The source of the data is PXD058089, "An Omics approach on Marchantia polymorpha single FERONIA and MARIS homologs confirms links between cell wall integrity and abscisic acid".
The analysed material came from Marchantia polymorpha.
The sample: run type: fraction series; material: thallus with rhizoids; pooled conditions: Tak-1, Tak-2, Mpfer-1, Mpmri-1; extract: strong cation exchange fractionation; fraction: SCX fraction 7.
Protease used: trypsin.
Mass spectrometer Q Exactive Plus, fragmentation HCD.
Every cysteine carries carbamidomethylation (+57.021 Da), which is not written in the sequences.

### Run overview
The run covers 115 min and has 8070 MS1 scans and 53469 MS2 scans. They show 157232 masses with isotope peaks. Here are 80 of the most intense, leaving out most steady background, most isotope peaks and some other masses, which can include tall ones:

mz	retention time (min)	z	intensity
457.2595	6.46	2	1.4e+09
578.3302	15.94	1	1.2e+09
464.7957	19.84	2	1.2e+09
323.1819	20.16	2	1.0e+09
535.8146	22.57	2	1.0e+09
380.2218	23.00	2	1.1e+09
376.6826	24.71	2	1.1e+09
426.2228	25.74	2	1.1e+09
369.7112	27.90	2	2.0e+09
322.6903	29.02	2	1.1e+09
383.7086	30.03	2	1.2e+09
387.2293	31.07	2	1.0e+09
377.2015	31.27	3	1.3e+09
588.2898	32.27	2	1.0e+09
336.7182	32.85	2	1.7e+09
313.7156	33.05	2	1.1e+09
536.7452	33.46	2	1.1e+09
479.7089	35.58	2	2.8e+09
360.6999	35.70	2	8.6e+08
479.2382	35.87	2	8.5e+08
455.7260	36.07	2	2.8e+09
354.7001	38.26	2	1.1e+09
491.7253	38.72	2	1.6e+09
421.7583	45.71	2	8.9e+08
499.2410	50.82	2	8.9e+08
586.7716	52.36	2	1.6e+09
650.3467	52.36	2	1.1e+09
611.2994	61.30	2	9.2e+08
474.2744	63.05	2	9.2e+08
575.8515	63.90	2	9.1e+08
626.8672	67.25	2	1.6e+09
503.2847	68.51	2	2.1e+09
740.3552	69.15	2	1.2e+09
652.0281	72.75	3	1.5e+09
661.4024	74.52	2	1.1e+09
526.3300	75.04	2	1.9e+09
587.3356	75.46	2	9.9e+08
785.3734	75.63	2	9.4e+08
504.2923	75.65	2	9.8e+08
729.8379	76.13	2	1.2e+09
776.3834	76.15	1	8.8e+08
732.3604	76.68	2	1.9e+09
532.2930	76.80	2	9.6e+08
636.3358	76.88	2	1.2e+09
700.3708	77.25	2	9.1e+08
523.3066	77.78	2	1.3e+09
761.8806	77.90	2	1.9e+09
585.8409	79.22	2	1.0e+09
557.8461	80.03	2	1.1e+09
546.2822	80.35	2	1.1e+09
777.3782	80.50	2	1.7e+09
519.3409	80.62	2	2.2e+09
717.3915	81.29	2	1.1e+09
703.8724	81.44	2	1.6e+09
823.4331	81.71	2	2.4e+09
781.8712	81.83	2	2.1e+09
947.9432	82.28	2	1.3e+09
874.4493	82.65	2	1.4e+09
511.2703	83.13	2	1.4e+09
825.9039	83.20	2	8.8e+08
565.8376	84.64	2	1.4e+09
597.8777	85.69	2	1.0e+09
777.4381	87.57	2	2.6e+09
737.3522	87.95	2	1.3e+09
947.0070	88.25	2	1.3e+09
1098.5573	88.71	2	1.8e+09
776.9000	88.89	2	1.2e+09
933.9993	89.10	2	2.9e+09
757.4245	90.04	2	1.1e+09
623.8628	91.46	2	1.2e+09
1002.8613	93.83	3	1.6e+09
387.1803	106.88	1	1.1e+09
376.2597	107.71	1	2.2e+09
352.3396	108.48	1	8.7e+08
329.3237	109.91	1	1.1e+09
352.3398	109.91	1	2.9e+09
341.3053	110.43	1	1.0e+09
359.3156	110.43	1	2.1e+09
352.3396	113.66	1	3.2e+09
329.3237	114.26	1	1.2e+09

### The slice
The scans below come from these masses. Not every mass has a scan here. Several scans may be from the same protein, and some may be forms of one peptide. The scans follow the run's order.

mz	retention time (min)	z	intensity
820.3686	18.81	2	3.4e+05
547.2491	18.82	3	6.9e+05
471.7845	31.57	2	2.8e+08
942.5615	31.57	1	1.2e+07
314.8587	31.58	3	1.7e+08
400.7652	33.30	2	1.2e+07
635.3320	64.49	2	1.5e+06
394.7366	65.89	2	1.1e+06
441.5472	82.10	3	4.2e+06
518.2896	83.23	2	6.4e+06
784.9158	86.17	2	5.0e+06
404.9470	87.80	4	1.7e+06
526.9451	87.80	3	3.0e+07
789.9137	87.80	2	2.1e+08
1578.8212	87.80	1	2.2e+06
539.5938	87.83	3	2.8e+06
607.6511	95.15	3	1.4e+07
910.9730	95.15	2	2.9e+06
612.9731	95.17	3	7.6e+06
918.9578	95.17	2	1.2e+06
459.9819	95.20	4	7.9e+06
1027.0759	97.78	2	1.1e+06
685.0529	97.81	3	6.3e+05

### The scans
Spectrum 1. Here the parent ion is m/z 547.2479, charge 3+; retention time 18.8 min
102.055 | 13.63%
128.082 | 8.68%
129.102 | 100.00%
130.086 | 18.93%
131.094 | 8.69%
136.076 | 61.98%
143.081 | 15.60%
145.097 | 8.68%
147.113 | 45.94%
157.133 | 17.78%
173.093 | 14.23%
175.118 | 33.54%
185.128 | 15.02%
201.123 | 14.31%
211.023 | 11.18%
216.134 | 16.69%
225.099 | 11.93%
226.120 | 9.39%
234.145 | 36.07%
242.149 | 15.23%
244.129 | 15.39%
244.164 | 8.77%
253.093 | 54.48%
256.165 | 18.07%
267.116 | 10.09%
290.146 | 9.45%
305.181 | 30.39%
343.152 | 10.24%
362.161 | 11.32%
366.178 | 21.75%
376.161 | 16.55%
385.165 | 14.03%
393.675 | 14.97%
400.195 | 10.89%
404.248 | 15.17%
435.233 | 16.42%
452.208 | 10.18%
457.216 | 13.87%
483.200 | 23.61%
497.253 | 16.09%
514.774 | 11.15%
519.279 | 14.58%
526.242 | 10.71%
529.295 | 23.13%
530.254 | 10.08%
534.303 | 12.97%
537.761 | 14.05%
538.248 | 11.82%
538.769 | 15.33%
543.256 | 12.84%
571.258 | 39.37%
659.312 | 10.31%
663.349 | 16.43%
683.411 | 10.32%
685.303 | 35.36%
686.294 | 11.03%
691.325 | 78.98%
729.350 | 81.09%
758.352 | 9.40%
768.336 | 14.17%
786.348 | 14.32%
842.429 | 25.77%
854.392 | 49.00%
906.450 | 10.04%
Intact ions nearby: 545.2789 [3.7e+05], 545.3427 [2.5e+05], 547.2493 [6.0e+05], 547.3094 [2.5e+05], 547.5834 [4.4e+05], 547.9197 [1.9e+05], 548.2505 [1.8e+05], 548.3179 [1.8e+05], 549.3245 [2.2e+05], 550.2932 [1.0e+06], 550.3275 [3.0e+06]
Best hit: REGGGNNTYGDDVASK 0.99
From: glutathione synthase (AXG93_399s1130, A0A176WJ53)
Assignments: 147.11 -> y1 +K; 234.15 -> y2 +S; 305.18 -> y3 +A; 404.25 -> y4 +V; 519.28 -> y5 +D; 691.33 -> y7 +GD; 854.39 -> y8 +Y; 400.20 -> b4; 457.22 -> b5 +G; 571.26 -> b6 +N; 685.30 -> b7 +N; 343.15 -> b7++; 786.35 -> b8 +T; 393.68 -> b8++; 129.10 -> y1-H2O; 130.09 -> y1-NH3; 216.13 -> y2-H2O; 526.24 -> y10-H2O++; 768.34 -> b8-H2O; 385.17 -> b8-NH3++; 758.35 -> a8; 102.06 -> E immonium; 136.08 -> Y immonium

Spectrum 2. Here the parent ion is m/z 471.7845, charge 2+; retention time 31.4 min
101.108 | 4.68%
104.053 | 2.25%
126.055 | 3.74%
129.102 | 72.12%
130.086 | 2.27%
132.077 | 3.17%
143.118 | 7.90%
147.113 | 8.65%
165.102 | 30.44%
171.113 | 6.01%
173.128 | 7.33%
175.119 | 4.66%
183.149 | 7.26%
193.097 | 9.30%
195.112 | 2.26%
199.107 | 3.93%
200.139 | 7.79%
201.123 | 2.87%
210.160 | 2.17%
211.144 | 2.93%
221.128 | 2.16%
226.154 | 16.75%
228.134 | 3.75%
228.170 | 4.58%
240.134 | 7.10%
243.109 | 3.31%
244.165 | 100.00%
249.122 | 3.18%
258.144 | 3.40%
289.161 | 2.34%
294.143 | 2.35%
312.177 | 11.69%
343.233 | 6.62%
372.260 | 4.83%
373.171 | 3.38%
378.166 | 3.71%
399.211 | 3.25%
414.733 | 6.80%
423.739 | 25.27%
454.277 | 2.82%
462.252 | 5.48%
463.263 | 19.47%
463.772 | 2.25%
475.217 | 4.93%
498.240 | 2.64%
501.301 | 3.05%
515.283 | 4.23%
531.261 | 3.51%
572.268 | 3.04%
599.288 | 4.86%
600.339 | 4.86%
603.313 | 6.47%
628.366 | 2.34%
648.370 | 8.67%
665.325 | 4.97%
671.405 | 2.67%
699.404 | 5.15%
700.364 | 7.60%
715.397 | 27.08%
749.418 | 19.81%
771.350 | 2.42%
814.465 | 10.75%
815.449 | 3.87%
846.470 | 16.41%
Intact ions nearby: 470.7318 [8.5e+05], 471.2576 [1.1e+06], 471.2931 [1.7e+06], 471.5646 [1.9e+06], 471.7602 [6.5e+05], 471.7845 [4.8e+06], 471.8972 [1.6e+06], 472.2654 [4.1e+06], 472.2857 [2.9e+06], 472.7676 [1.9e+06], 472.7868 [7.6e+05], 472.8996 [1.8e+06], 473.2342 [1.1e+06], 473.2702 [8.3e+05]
Best hit: KVSIGDVPK 0.99
From: Phosphoglycerate kinase (AXG93_1543s1030, A0A176VXE6)
Assignments: 147.11 -> y1 +K; 244.17 -> y2 +P; 343.23 -> y3 +V; 515.28 -> y5 +GD; 258.14 -> y5++; 628.37 -> y6 +I; 715.40 -> y7 +S; 814.47 -> y8 +V; 228.17 -> b2 +KV; 600.34 -> b6; 699.40 -> b7 +V; 129.10 -> y1-H2O; 130.09 -> y1-NH3; 226.15 -> y2-H2O; 210.16 -> b2-H2O; 211.14 -> b2-NH3; 101.11 -> a1; 671.41 -> a7; 373.17 -> internal SIGD

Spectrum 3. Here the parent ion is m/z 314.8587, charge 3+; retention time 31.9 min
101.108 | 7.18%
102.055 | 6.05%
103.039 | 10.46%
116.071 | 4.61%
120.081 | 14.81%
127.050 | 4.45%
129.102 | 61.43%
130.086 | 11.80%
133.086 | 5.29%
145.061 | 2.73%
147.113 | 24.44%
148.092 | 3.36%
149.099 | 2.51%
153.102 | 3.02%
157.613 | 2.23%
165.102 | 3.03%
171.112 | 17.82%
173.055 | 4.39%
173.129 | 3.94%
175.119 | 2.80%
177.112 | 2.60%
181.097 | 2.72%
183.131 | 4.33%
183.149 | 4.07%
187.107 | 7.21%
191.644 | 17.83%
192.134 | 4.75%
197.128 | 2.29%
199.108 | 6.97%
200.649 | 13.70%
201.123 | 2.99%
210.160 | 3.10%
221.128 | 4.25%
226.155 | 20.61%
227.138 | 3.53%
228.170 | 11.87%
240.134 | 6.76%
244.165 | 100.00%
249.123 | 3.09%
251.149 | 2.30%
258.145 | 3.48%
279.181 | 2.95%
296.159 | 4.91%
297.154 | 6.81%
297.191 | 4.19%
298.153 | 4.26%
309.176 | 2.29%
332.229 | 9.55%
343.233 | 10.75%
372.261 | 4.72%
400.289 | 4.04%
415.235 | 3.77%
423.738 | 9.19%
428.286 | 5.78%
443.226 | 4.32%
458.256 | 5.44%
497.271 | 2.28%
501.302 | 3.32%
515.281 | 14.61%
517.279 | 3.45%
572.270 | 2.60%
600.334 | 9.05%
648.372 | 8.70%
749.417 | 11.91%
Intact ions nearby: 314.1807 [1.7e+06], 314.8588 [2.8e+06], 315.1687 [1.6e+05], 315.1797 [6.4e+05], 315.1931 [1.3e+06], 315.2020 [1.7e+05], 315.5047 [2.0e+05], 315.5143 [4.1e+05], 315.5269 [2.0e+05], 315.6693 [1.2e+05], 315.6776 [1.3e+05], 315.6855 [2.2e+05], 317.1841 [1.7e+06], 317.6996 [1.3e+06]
Same neutral mass as scan 2, at another charge. Shared peaks include scan 2's b2, b6, y1, y2, y3, y5 and y5++.
Best hit: KVSIGDVPK 0.99
From: Phosphoglycerate kinase (AXG93_1543s1030, A0A176VXE6)
Assignments: 147.11 -> y1 +K; 244.17 -> y2 +P; 343.23 -> y3 +V; 458.26 -> y4 +D; 515.28 -> y5 +G; 258.15 -> y5++; 228.17 -> b2 +KV; 428.29 -> b4 +SI; 600.33 -> b6 +GD; 129.10 -> y1-H2O; 130.09 -> y1-NH3; 226.16 -> y2-H2O; 227.14 -> y2-NH3; 497.27 -> y5-H2O; 210.16 -> b2-H2O; 297.19 -> b3-H2O; 149.10 -> b3-H2O++; 101.11 -> a1; 400.29 -> a4

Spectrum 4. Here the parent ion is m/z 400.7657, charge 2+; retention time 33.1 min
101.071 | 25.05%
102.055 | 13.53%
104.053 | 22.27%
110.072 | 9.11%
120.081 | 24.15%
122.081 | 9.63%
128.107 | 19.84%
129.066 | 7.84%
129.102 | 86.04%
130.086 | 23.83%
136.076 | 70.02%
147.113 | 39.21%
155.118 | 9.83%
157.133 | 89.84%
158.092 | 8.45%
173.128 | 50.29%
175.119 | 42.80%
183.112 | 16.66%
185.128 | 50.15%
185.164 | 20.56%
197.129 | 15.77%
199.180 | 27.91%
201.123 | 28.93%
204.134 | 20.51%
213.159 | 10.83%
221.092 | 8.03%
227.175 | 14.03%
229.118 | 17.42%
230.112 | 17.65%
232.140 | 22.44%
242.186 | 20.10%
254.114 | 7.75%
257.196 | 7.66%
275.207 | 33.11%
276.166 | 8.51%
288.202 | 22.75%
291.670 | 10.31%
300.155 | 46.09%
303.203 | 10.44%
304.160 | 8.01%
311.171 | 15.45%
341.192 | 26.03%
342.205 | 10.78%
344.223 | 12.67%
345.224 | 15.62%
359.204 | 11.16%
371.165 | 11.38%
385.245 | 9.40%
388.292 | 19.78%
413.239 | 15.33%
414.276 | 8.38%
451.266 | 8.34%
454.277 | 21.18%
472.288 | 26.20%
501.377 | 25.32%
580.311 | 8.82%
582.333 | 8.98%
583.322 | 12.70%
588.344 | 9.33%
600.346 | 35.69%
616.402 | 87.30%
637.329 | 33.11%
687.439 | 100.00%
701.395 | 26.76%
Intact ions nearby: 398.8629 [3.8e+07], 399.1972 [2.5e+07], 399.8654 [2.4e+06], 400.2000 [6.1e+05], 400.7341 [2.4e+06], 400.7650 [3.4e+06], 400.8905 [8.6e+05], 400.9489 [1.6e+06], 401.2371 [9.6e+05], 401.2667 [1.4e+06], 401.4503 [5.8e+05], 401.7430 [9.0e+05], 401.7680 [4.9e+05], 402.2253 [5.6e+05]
Best hit: LADLLKK 0.99
From: Phosphoglycerate kinase (AXG93_1543s1030, A0A176VXE6)
Assignments: 147.11 -> y1 +K; 275.21 -> y2 +K; 388.29 -> y3 +L; 501.38 -> y4 +L; 616.40 -> y5 +D; 687.44 -> y6 +A; 344.22 -> y6++; 185.13 -> b2 +LA; 300.16 -> b3 +D; 413.24 -> b4 +L; 129.10 -> y1-H2O; 130.09 -> y1-NH3; 257.20 -> y2-H2O; 157.13 -> a2; 385.25 -> a4

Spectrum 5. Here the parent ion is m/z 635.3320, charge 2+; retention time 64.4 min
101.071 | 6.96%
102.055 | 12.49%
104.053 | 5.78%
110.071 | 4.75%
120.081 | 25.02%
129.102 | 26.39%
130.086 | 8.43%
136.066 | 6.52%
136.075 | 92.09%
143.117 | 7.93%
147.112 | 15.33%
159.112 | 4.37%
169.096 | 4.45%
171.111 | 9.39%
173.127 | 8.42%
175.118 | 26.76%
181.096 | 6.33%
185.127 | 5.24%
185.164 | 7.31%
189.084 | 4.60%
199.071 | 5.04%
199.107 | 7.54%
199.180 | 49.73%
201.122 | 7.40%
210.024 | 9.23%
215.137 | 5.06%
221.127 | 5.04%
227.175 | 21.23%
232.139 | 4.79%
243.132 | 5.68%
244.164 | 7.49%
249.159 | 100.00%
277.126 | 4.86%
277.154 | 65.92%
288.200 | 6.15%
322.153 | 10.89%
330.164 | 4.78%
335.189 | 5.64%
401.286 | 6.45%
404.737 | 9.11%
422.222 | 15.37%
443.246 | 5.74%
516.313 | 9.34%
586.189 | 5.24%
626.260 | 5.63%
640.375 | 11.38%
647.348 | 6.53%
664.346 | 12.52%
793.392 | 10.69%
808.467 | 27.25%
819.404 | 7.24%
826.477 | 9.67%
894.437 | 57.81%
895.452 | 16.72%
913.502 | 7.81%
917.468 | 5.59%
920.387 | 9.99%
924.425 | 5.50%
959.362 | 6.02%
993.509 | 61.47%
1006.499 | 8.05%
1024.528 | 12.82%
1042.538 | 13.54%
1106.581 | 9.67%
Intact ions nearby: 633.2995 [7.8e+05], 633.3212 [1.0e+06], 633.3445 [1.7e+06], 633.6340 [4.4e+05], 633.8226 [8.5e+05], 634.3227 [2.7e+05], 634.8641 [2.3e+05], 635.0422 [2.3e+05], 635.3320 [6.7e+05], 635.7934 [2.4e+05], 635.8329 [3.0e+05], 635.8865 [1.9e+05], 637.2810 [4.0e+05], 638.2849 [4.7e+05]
Best hit: YLVTELESSTK 0.99
From: glutathione synthase (AXG93_399s1130, A0A176WJ53)
Assignments: 147.11 -> y1 +K; 335.19 -> y3 +ST; 422.22 -> y4 +S; 664.35 -> y6 +LE; 793.39 -> y7 +E; 894.44 -> y8 +T; 993.51 -> y9 +V; 1106.58 -> y10 +L; 277.15 -> b2 +YL; 129.10 -> y1-H2O; 130.09 -> y1-NH3; 917.47 -> b8-H2O; 249.16 -> a2; 173.13 -> internal VT-CO; 189.08 -> internal ST; 201.12 -> internal VT; 215.14 -> internal EL-CO; 243.13 -> internal EL; 330.16 -> internal VTE; 443.25 -> internal LVTE; 102.06 -> E immonium; 136.08 -> Y immonium

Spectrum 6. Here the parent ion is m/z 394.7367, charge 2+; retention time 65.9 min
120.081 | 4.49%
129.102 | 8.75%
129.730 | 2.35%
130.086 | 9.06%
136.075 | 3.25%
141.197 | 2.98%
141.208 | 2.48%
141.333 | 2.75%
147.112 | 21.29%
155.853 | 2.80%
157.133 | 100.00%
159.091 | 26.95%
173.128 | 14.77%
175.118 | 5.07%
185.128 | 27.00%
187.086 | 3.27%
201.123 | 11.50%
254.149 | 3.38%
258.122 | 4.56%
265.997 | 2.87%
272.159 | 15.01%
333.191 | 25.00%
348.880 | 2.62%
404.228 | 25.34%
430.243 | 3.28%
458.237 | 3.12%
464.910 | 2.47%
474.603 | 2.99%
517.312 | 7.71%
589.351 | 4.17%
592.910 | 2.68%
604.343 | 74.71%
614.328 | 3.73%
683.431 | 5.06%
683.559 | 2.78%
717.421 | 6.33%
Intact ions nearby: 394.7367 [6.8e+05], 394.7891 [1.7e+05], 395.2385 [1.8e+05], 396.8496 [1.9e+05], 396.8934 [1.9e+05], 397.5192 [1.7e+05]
Best hit: ALSLAWK 0.99
From: glutathione synthase (AXG93_399s1130, A0A176WJ53)
Assignments: 147.11 -> y1 +K; 333.19 -> y2 +W; 404.23 -> y3 +A; 517.31 -> y4 +L; 604.34 -> y5 +S; 717.42 -> y6 +L; 185.13 -> b2 +AL; 272.16 -> b3 +S; 129.10 -> y1-H2O; 130.09 -> y1-NH3; 254.15 -> b3-H2O; 157.13 -> a2; 173.13 -> internal LS-CO; 201.12 -> internal LS; 258.12 -> internal AW; 458.24 -> internal SLAW; 159.09 -> W immonium

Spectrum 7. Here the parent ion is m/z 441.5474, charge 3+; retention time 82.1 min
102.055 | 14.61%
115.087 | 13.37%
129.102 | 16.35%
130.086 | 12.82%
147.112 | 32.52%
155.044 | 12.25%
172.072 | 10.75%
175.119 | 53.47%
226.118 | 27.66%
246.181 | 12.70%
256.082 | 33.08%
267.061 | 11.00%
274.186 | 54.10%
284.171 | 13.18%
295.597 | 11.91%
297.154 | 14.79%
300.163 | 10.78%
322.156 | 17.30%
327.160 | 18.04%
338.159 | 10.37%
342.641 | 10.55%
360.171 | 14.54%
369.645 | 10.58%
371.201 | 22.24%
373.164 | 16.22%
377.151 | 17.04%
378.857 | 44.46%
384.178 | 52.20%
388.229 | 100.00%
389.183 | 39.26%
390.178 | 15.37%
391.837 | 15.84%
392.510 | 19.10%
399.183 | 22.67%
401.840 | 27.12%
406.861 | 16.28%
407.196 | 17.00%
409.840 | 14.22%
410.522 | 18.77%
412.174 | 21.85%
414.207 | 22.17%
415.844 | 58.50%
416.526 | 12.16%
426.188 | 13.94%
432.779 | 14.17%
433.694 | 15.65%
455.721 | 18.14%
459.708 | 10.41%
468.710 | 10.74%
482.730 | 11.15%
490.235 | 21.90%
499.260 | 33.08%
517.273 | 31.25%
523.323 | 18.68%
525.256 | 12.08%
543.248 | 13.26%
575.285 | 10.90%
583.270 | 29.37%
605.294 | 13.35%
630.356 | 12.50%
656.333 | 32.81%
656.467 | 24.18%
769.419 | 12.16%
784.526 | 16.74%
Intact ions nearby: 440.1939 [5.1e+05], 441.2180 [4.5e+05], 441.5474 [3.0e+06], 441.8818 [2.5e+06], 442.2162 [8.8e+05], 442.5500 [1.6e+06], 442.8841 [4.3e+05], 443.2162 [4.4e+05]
Best hit: no confident match

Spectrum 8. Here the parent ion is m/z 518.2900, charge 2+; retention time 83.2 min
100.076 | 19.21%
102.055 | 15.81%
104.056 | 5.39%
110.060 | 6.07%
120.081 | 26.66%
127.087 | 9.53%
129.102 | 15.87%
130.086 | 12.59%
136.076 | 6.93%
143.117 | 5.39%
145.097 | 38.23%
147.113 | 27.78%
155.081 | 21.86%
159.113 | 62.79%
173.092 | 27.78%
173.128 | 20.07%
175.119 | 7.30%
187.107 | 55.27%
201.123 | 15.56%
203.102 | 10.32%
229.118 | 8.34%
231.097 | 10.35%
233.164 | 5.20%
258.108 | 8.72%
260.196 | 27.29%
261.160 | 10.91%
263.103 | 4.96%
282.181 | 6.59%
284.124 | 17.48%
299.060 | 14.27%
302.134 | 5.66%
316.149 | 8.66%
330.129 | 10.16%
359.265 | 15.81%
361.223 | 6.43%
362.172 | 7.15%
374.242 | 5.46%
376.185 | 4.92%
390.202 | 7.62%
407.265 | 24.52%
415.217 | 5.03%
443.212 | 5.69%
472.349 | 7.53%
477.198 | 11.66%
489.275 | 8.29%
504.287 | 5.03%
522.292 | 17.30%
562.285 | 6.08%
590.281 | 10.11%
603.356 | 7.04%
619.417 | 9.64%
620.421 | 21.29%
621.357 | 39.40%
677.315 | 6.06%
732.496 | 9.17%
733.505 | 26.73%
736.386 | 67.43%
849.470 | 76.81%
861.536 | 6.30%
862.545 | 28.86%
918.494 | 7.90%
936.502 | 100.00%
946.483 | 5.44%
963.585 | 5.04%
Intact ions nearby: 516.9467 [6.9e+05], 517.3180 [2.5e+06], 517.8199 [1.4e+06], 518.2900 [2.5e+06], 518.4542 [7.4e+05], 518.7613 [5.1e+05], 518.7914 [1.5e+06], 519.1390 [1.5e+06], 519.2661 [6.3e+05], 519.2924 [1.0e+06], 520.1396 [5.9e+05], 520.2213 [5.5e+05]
Best hit: VSLDVDFLK 0.99
From: glutathione synthase (AXG93_399s1130, A0A176WJ53)
Assignments: 147.11 -> y1 +K; 260.20 -> y2 +L; 407.27 -> y3 +F; 522.29 -> y4 +D; 621.36 -> y5 +V; 736.39 -> y6 +D; 849.47 -> y7 +L; 936.50 -> y8 +S; 187.11 -> b2 +VS; 415.22 -> b4 +LD; 129.10 -> y1-H2O; 130.09 -> y1-NH3; 918.49 -> y8-H2O; 282.18 -> b3-H2O; 159.11 -> a2; 173.13 -> internal SL-CO; 201.12 -> internal SL; 229.12 -> internal LD; 233.16 -> internal FL-CO; 261.16 -> internal FL; 263.10 -> internal DF; 316.15 -> internal SLD; 330.13 -> internal DVD; 362.17 -> internal VDF; 376.19 -> internal DFL; 443.21 -> internal LDVD; 477.20 -> internal DVDF; 120.08 -> F immonium
Another precursor seems to contribute: ATELFIVLK, 2+, precursor 517.32. Ions: 173.09 -> b2; 302.13 -> b3; 359.27 -> y3; 472.35 -> y4; 562.29 -> b5; 619.42 -> y5; 732.50 -> y6

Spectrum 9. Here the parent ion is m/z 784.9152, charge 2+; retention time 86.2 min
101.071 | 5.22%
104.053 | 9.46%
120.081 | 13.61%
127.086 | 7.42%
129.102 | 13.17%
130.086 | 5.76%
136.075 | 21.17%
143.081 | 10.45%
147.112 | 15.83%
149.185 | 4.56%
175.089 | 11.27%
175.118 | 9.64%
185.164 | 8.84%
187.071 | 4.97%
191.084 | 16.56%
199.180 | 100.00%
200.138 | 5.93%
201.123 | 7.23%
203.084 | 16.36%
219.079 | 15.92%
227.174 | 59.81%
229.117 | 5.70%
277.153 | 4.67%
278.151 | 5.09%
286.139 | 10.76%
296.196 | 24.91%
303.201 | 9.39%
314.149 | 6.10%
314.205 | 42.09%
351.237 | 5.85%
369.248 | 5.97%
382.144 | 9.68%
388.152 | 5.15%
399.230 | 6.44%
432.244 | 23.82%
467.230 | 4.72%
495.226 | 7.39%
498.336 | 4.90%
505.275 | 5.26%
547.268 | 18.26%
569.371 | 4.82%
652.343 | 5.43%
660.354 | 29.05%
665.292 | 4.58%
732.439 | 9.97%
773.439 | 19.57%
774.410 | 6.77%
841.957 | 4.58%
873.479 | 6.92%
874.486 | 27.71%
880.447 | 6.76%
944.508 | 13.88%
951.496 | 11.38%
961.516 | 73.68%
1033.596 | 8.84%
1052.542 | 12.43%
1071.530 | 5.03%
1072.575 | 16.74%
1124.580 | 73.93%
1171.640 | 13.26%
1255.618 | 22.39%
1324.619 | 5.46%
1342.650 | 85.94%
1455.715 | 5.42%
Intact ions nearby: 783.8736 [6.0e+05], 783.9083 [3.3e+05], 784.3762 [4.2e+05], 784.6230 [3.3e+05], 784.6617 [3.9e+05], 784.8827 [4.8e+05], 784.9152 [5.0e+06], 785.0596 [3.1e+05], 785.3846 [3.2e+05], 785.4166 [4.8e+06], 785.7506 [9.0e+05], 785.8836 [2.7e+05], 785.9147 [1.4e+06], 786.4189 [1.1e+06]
Best hit: LLSMYSTILDEGVK 0.99
From: glutathione synthase (AXG93_399s1130, A0A176WJ53)
Assignments: 147.11 -> y1 +K; 303.20 -> y3 +GV; 432.24 -> y4 +E; 547.27 -> y5 +D; 660.35 -> y6 +L; 773.44 -> y7 +I; 874.49 -> y8 +T; 961.52 -> y9 +S; 1124.58 -> y10 +Y; 1255.62 -> y11 +M; 1342.65 -> y12 +S; 227.17 -> b2 +LL; 314.21 -> b3 +S; 129.10 -> y1-H2O; 130.09 -> y1-NH3; 296.20 -> b3-H2O; 199.18 -> a2; 187.07 -> internal EG; 191.08 -> internal SM-CO; 201.12 -> internal LS; 219.08 -> internal SM; 229.12 -> internal LD; 286.14 -> internal EGV; 382.14 -> internal SMY; 495.23 -> internal LSMY; 104.05 -> M immonium; 136.08 -> Y immonium
Another precursor seems to contribute: AMANQTADLFNLMK, 2+, precursor 784.38. Ions: 203.08 -> b2; 278.15 -> y2; 505.28 -> y4; 652.34 -> y5; 951.50 -> y8; 1052.54 -> y9

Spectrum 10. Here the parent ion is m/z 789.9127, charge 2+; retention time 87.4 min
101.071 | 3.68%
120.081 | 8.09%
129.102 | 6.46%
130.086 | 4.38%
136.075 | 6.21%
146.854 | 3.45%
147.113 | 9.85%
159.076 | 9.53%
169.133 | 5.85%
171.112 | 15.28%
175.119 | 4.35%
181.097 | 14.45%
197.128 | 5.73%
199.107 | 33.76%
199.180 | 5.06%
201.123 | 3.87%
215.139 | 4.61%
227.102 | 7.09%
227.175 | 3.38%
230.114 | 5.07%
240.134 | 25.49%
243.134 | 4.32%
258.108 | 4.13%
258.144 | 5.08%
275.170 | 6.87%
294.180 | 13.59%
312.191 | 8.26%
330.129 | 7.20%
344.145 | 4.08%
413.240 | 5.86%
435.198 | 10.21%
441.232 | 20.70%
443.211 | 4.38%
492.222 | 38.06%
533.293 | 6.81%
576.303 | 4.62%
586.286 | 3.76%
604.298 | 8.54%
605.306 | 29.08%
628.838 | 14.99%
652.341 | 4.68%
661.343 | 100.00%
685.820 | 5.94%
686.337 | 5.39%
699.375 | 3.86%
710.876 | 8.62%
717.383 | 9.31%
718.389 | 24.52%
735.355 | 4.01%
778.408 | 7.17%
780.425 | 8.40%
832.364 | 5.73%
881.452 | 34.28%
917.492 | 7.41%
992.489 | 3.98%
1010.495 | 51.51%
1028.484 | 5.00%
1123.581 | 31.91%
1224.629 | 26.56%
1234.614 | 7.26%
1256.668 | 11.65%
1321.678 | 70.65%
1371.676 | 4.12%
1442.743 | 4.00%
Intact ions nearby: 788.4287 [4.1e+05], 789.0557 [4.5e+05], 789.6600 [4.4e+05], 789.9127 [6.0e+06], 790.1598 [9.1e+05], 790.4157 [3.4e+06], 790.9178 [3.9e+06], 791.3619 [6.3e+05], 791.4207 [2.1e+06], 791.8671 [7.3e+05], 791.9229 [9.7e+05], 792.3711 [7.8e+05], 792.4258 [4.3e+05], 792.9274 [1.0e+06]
Best hit: ASVPTIEYLLGCGAK 0.99
From: Phosphoglycerate kinase (AXG93_1543s1030, A0A176VXE6)
Assignments: 147.11 -> y1 +K; 275.17 -> y3 +GA; 435.20 -> y4 +C; 492.22 -> y5 +G; 605.31 -> y6 +L; 718.39 -> y7 +L; 881.45 -> y8 +Y; 441.23 -> y8++; 1010.50 -> y9 +E; 1123.58 -> y10 +I; 1224.63 -> y11 +T; 1321.68 -> y12 +P; 661.34 -> y12++; 710.88 -> y13++ +V; 159.08 -> b2 +AS; 258.14 -> b3 +V; 129.10 -> y1-H2O; 130.09 -> y1-NH3; 201.12 -> y2-NH3; 992.49 -> y9-H2O; 604.30 -> y11-NH3++; 652.34 -> y12-H2O++; 240.13 -> b3-H2O; 169.13 -> internal VP-CO; 171.11 -> internal LG; 181.10 -> internal PT-H2O; 197.13 -> internal VP; 199.11 -> internal PT; 199.18 -> internal LL-CO; 215.14 -> internal TI; 227.18 -> internal LL; 243.13 -> internal IE; 294.18 -> internal PTI-H2O; 312.19 -> internal PTI; 717.38 -> internal PTIEYL; 136.08 -> Y immonium

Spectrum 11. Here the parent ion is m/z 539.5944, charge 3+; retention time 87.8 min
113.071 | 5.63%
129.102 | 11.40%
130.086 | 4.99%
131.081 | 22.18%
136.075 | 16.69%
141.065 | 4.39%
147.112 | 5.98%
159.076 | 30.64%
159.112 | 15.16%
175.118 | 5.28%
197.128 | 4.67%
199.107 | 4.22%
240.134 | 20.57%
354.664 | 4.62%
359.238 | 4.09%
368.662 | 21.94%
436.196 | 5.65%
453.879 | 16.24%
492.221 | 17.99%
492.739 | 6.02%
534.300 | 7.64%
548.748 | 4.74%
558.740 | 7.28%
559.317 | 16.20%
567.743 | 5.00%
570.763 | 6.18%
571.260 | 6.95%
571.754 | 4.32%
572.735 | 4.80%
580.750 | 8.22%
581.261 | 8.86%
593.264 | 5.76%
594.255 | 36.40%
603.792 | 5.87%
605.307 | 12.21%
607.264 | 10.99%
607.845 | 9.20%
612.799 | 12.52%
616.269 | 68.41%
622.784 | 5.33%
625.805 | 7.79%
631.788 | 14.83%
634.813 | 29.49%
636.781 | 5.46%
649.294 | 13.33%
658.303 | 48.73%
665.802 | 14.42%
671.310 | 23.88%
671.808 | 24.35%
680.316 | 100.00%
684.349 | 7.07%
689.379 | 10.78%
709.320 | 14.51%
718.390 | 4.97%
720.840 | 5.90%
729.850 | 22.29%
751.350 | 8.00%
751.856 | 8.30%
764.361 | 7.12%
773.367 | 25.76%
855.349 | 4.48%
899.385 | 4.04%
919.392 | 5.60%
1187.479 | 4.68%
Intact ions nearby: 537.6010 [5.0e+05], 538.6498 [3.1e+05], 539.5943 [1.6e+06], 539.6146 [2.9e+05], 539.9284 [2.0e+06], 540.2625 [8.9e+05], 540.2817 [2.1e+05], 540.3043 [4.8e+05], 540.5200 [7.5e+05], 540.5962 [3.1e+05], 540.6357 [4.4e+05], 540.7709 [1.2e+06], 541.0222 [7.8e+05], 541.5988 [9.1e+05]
Compared with scan 10, this peptide measures about 37.95 Da heavier. The peaks in common include scan 10's b2, y1, y5, y6 and y7. Moved by the same mass, divided by the ion's charge: that scan's y12++ to 680.32, y13++ to 729.85.
Best hit: ASVPTIEYLLGCGAK plus a calcium ion in place of two protons (+37.947 Da), site not determined 0.90
From: Phosphoglycerate kinase (AXG93_1543s1030, A0A176VXE6)
Assignments: 147.11 -> y1 +K; 492.22 -> y5; 605.31 -> y6 +L; 718.39 -> y7 +L; 581.26 -> y10++ +IE[+37.9469]Y; 631.79 -> y11++ +T; 680.32 -> y12++ +P; 453.88 -> y12+++; 729.85 -> y13++ +V; 773.37 -> y14++ +S; 159.08 -> b2 +AS; 899.39 -> b8; 129.10 -> y1-H2O; 130.09 -> y1-NH3; 622.78 -> y11-H2O++; 671.31 -> y12-H2O++; 671.81 -> y12-NH3++; 720.84 -> y13-H2O++; 764.36 -> y14-H2O++; 141.07 -> b2-H2O; 240.13 -> b3-H2O; 131.08 -> a2; 197.13 -> internal VP; 199.11 -> internal PT; 136.08 -> Y immonium

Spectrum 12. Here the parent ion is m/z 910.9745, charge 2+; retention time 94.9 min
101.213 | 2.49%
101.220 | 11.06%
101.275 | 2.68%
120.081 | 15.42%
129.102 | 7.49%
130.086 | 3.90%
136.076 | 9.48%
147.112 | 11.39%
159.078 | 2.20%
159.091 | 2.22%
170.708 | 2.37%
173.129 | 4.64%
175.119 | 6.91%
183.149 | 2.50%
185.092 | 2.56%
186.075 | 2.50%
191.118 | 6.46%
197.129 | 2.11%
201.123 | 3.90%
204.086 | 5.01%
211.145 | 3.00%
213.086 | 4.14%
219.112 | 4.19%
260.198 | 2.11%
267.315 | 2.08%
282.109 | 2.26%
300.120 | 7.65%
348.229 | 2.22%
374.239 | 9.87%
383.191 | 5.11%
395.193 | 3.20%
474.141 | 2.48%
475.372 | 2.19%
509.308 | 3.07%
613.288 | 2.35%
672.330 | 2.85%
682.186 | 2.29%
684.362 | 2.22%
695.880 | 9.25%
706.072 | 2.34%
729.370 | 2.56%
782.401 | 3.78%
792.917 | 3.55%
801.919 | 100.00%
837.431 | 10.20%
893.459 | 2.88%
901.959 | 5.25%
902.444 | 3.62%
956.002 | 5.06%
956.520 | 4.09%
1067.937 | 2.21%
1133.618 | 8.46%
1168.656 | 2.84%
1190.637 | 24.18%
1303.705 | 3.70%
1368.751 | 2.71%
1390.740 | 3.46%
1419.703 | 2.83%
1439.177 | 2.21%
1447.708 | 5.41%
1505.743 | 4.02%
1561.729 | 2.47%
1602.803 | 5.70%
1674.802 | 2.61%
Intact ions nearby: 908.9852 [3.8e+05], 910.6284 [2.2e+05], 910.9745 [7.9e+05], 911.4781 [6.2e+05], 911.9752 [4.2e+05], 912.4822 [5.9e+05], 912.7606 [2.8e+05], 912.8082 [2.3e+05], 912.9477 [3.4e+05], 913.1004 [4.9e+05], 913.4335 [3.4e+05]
Best hit: FAPDSIGPEVEGLIGGLK with a sodium ion in place of a proton (+21.982 Da); the site is not settled 0.90
From: Phosphoglycerate kinase (AXG93_1543s1030, A0A176VXE6)
Assignments: 147.11 -> y1 +K; 260.20 -> y2 +L; 374.24 -> y4 +GG; 1133.62 -> y11; 1190.64 -> y12 +G; 1303.71 -> y13 +I; 1390.74 -> y14 +S; 695.88 -> y14++; 801.92 -> y16++ +PD; 837.43 -> y17++ +A; 219.11 -> b2 +FA; 1447.71 -> b14; 1561.73 -> b16 +GG; 129.10 -> y1-H2O; 130.09 -> y1-NH3; 792.92 -> y16-H2O++; 613.29 -> b6-H2O; 191.12 -> a2; 1419.70 -> a14; 901.96 -> p-H2O++; 173.13 -> internal SI-CO; 185.09 -> internal PD-CO; 201.12 -> internal SI; 213.09 -> internal PD; 282.11 -> internal PDS-H2O; 300.12 -> internal PDS; 120.08 -> F immonium

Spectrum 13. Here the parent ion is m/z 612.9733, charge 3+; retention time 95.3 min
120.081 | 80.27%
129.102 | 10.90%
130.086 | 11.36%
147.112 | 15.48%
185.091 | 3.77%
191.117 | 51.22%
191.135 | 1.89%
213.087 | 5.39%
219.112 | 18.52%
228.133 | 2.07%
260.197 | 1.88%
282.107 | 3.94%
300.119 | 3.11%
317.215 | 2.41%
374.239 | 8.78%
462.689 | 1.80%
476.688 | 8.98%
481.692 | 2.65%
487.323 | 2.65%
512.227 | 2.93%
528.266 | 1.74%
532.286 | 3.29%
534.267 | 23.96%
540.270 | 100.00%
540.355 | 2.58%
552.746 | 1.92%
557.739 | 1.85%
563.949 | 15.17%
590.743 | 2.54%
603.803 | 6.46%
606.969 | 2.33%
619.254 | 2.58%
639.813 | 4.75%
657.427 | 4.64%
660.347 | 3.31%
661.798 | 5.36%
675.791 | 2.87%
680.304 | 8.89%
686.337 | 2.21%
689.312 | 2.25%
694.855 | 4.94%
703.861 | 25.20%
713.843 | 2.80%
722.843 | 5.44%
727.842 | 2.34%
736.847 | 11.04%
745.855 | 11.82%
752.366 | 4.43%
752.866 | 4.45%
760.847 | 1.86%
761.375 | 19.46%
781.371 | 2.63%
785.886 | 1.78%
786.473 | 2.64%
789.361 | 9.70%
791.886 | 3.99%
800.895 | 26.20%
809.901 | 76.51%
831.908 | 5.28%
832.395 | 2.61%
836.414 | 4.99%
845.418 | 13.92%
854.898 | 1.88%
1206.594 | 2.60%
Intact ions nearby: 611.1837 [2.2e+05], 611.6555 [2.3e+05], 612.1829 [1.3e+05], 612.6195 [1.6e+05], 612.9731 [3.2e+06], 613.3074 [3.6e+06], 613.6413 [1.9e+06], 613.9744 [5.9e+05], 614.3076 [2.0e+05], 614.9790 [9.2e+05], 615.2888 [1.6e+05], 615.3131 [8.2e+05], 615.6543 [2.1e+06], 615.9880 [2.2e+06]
Relative to scan 12, the neutral mass is about 15.96 Da heavier. Shared peaks include scan 12's b2, y1, y2 and y4. Moved by the same mass, divided by the ion's charge: scan 12's y12 to 1206.59, y14++ to 703.86, y16++ to 809.90, y17++ to 845.42.
Best hit: FAPDSIGPEVEGLIGGLK with a calcium ion in place of two protons (+37.947 Da) (unlocalised) 0.90
From: Phosphoglycerate kinase (AXG93_1543s1030, A0A176VXE6)
Assignments: 147.11 -> y1 +K; 260.20 -> y2 +L; 317.22 -> y3 +G; 374.24 -> y4 +G; 487.32 -> y5 +I; 657.43 -> y7 +GL; 786.47 -> y8 +E; 1206.59 -> y12; 603.80 -> y12++; 660.35 -> y13++ +I; 703.86 -> y14++ +S; 761.38 -> y15++ +D; 809.90 -> y16++ +P; 540.27 -> y16+++; 845.42 -> y17++ +A; 563.95 -> y17+++; 219.11 -> b2 +FA; 129.10 -> y1-H2O; 130.09 -> y1-NH3; 694.86 -> y14-H2O++; 752.37 -> y15-H2O++; 752.87 -> y15-NH3++; 800.90 -> y16-H2O++; 836.41 -> y17-H2O++; 191.12 -> a2; 606.97 -> p-H2O+++; 185.09 -> internal PD-CO; 213.09 -> internal PD; 228.13 -> internal IGG; 282.11 -> internal PDS-H2O; 300.12 -> internal PDS; 120.08 -> F immonium

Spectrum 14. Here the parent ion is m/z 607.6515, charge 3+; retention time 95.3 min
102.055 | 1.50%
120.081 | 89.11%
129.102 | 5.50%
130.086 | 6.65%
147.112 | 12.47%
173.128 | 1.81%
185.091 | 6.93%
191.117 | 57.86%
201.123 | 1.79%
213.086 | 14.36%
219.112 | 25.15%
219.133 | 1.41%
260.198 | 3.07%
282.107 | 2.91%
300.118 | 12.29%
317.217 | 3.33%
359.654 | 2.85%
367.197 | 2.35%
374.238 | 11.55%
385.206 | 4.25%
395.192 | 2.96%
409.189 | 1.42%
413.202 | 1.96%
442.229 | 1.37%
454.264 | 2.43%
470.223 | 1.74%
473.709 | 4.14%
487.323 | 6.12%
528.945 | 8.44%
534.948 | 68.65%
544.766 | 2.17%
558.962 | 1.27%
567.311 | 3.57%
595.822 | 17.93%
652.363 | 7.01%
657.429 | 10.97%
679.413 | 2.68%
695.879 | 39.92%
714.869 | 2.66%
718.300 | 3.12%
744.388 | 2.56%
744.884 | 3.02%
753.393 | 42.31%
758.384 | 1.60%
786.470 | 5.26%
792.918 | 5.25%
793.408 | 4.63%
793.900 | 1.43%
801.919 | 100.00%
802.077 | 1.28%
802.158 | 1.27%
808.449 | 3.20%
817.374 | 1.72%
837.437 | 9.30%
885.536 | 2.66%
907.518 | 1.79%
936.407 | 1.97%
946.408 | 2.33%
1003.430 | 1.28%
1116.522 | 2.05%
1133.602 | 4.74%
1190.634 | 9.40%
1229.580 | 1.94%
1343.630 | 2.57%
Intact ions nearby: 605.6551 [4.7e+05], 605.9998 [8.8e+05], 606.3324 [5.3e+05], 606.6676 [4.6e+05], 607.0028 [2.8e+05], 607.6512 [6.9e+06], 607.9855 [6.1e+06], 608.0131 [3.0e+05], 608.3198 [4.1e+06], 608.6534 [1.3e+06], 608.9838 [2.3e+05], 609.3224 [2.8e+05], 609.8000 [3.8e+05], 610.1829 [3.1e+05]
The same neutral mass as scan 12, at another charge and at about the same time. A modification may sit on another residue here, which would move the fragments between the two sites. Recurring here: that scan's b2, y1, y2, y4, y12, y14++, y16++ and y17++.
Best hit: FAPDSIGPEVEGLIGGLK with a sodium ion in place of a proton (+21.982 Da) (unlocalised) 0.90
From: Phosphoglycerate kinase (AXG93_1543s1030, A0A176VXE6)
Assignments: 147.11 -> y1 +K; 260.20 -> y2 +L; 317.22 -> y3 +G; 374.24 -> y4 +G; 487.32 -> y5 +I; 657.43 -> y7 +GL; 808.45 -> y8 +E[+21.9819]; 907.52 -> y9 +V; 454.26 -> y9++; 567.31 -> y11++ +PE; 1190.63 -> y12 +G; 595.82 -> y12++; 652.36 -> y13++ +I; 695.88 -> y14++ +S; 753.39 -> y15++ +D; 801.92 -> y16++ +P; 534.95 -> y16+++; 837.44 -> y17++ +A; 219.11 -> b2 +FA; 129.10 -> y1-H2O; 130.09 -> y1-NH3; 744.39 -> y15-H2O++; 744.88 -> y15-NH3++; 792.92 -> y16-H2O++; 793.41 -> y16-NH3++; 191.12 -> a2; 173.13 -> internal SI-CO; 185.09 -> internal PD-CO; 201.12 -> internal SI; 213.09 -> internal PD; 282.11 -> internal PDS-H2O; 300.12 -> internal PDS; 413.20 -> internal PDSI; 470.22 -> internal PDSIG; 102.06 -> E immonium; 120.08 -> F immonium

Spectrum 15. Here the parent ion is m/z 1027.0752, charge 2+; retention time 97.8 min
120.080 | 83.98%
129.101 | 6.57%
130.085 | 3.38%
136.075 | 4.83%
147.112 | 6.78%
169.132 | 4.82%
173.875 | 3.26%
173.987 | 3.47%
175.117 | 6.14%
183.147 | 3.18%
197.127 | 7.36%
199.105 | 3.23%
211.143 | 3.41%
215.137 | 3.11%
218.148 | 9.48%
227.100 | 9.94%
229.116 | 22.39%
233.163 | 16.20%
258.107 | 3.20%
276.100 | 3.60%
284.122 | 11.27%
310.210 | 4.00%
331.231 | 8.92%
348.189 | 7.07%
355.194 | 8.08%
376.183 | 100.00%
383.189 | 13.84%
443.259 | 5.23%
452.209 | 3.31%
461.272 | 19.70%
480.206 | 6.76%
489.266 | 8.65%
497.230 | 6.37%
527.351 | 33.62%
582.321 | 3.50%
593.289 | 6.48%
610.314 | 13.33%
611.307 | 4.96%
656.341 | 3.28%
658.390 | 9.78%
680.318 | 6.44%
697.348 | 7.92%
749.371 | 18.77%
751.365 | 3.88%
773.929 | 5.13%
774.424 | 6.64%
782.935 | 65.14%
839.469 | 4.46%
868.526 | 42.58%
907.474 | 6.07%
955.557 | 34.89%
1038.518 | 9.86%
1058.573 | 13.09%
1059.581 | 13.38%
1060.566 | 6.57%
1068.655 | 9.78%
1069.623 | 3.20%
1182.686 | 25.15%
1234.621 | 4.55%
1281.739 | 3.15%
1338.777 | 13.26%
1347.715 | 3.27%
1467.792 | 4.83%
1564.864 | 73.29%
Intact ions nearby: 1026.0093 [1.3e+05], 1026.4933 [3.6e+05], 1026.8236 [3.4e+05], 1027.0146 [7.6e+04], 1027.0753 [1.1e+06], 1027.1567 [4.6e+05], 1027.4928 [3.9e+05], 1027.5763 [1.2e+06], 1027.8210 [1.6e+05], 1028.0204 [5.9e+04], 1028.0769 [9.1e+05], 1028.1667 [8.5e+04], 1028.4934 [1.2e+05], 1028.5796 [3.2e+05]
Best hit: LDFIPEGVNLSPIMPVLAK 0.99
From: Protein kinase domain-containing protein (AXG93_4905s1280, A0A176VHJ8)
Assignments: 147.11 -> y1 +K; 218.15 -> y2 +A; 331.23 -> y3 +L; 527.35 -> y5 +PV; 658.39 -> y6 +M; 868.53 -> y8 +PI; 955.56 -> y9 +S; 1182.69 -> y11 +NL; 1281.74 -> y12 +V; 1338.78 -> y13 +G; 1564.86 -> y15 +PE; 782.94 -> y15++; 839.47 -> y16++ +I; 229.12 -> b2 +LD; 376.18 -> b3 +F; 489.27 -> b4 +I; 129.10 -> y1-H2O; 130.09 -> y1-NH3; 773.93 -> y15-H2O++; 774.42 -> y15-NH3++; 697.35 -> b6-H2O; 348.19 -> a3; 461.27 -> a4; 169.13 -> internal PV-CO; 183.15 -> internal IP-CO; 197.13 -> internal PV; 199.11 -> internal PE-CO; 211.14 -> internal IP; 227.10 -> internal PE; 284.12 -> internal PEG; 310.21 -> internal PVL; 383.19 -> internal PEGV; 497.23 -> internal PEGVN; 610.31 -> internal PEGVNL; 120.08 -> F immonium

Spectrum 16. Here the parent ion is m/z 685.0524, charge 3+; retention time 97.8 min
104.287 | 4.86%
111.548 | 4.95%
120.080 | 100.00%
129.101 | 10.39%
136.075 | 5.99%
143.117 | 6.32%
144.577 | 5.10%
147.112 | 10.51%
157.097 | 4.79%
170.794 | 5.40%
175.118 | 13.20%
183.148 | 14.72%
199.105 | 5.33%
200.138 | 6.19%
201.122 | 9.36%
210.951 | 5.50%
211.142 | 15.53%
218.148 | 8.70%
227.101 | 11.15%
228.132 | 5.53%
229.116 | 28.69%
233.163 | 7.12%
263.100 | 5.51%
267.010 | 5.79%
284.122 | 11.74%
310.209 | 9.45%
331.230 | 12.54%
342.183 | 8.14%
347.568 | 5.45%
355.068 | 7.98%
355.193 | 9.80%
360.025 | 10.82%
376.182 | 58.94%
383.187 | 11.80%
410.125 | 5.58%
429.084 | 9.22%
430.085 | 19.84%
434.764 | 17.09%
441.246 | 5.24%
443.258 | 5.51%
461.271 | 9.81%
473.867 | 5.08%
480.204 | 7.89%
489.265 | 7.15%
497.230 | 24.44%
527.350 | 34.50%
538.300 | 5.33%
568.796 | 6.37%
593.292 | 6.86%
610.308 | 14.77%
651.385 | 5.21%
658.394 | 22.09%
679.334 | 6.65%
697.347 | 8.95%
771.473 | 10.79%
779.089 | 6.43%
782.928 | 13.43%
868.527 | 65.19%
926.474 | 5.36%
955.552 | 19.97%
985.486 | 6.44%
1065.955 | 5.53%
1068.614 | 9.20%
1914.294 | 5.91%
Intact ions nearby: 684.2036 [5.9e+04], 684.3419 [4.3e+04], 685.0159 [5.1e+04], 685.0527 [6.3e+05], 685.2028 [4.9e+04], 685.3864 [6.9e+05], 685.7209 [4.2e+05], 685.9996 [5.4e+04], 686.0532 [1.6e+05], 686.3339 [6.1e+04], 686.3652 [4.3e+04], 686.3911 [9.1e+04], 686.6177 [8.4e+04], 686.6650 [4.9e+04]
The same neutral mass as scan 15, in a different charge state and at about the same time. Recurring here: scan 15's y1, y2, y3, y5, y6, y8, y9 and y15++.
Best hit: LDFIPEGVNLSPIMPVLAK 0.99
From: Protein kinase domain-containing protein (AXG93_4905s1280, A0A176VHJ8)
Assignments: 147.11 -> y1 +K; 218.15 -> y2 +A; 331.23 -> y3 +L; 527.35 -> y5 +PV; 658.39 -> y6 +M; 771.47 -> y7 +I; 868.53 -> y8 +P; 434.76 -> y8++; 955.55 -> y9 +S; 782.93 -> y15++; 229.12 -> b2 +LD; 376.18 -> b3 +F; 489.27 -> b4 +I; 985.49 -> b9; 129.10 -> y1-H2O; 200.14 -> y2-H2O; 697.35 -> b6-H2O; 201.12 -> a2; 461.27 -> a4; 157.10 -> internal GV; 183.15 -> internal IP-CO; 199.11 -> internal PE-CO; 211.14 -> internal IP; 227.10 -> internal PE; 228.13 -> internal NL; 263.10 -> internal DF; 284.12 -> internal PEG; 310.21 -> internal PVL; 342.18 -> internal PIM; 383.19 -> internal PEGV; 441.25 -> internal IMPV; 497.23 -> internal PEGVN; 538.30 -> internal PIMPV; 651.39 -> internal PIMPVL; 120.08 -> F immonium

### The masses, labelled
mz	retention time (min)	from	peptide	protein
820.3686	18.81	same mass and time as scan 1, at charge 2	REGGGNNTYGDDVASK	glutathione synthase (A0A176WJ53)
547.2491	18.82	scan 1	REGGGNNTYGDDVASK	glutathione synthase (A0A176WJ53)
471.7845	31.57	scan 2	KVSIGDVPK	Phosphoglycerate kinase (A0A176VXE6)
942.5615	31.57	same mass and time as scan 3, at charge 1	KVSIGDVPK	Phosphoglycerate kinase (A0A176VXE6)
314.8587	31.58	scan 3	KVSIGDVPK	Phosphoglycerate kinase (A0A176VXE6)
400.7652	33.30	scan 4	LADLLKK	Phosphoglycerate kinase (A0A176VXE6)
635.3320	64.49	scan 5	YLVTELESSTK	glutathione synthase (A0A176WJ53)
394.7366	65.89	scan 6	ALSLAWK	glutathione synthase (A0A176WJ53)
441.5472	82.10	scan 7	unknown	-
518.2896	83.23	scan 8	VSLDVDFLK	glutathione synthase (A0A176WJ53)
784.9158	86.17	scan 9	LLSMYSTILDEGVK	glutathione synthase (A0A176WJ53)
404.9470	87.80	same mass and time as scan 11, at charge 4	ASVPTIEYLLGCGAK plus a calcium ion in place of two protons (+37.947 Da), site not determined	Phosphoglycerate kinase (A0A176VXE6)
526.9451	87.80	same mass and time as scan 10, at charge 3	ASVPTIEYLLGCGAK	Phosphoglycerate kinase (A0A176VXE6)
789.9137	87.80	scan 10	ASVPTIEYLLGCGAK	Phosphoglycerate kinase (A0A176VXE6)
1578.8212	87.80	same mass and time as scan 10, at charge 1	ASVPTIEYLLGCGAK	Phosphoglycerate kinase (A0A176VXE6)
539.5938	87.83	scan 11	ASVPTIEYLLGCGAK and a calcium ion in place of two protons (+37.947 Da), position not fixed by the fragments	Phosphoglycerate kinase (A0A176VXE6)
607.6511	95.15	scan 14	FAPDSIGPEVEGLIGGLK with a sodium ion in place of a proton (+21.982 Da); the site is not settled	Phosphoglycerate kinase (A0A176VXE6)
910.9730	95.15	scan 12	FAPDSIGPEVEGLIGGLK + a sodium ion in place of a proton (+21.982 Da) (site open)	Phosphoglycerate kinase (A0A176VXE6)
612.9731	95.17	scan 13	FAPDSIGPEVEGLIGGLK, carrying a calcium ion in place of two protons (+37.947 Da) at an undetermined site	Phosphoglycerate kinase (A0A176VXE6)
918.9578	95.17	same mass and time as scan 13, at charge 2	FAPDSIGPEVEGLIGGLK, carrying a calcium ion in place of two protons (+37.947 Da) at an undetermined site	Phosphoglycerate kinase (A0A176VXE6)
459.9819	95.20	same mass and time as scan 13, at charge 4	FAPDSIGPEVEGLIGGLK and a calcium ion in place of two protons (+37.947 Da), position not fixed by the fragments	Phosphoglycerate kinase (A0A176VXE6)
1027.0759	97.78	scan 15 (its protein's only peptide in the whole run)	LDFIPEGVNLSPIMPVLAK	Protein kinase domain-containing protein (A0A176VHJ8) (rests on one peptide)
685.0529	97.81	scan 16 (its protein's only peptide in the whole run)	LDFIPEGVNLSPIMPVLAK	Protein kinase domain-containing protein (A0A176VHJ8) (rests on one peptide)

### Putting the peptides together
- Scans 1, 5, 6, 8 and 9: 5 peptides of glutathione synthase (AXG93_399s1130, A0A176WJ53). These scans cover residues 295-303, 319-332, 378-388, 406-412 and 582-597 of its 690 residues.
- Scans 2, 3, 4, 10, 11, 12, 13 and 14: 4 peptides of Phosphoglycerate kinase (AXG93_1543s1030, A0A176VXE6). These scans cover residues 100-108, 140-154, 181-187 and 191-208 of its 502 residues.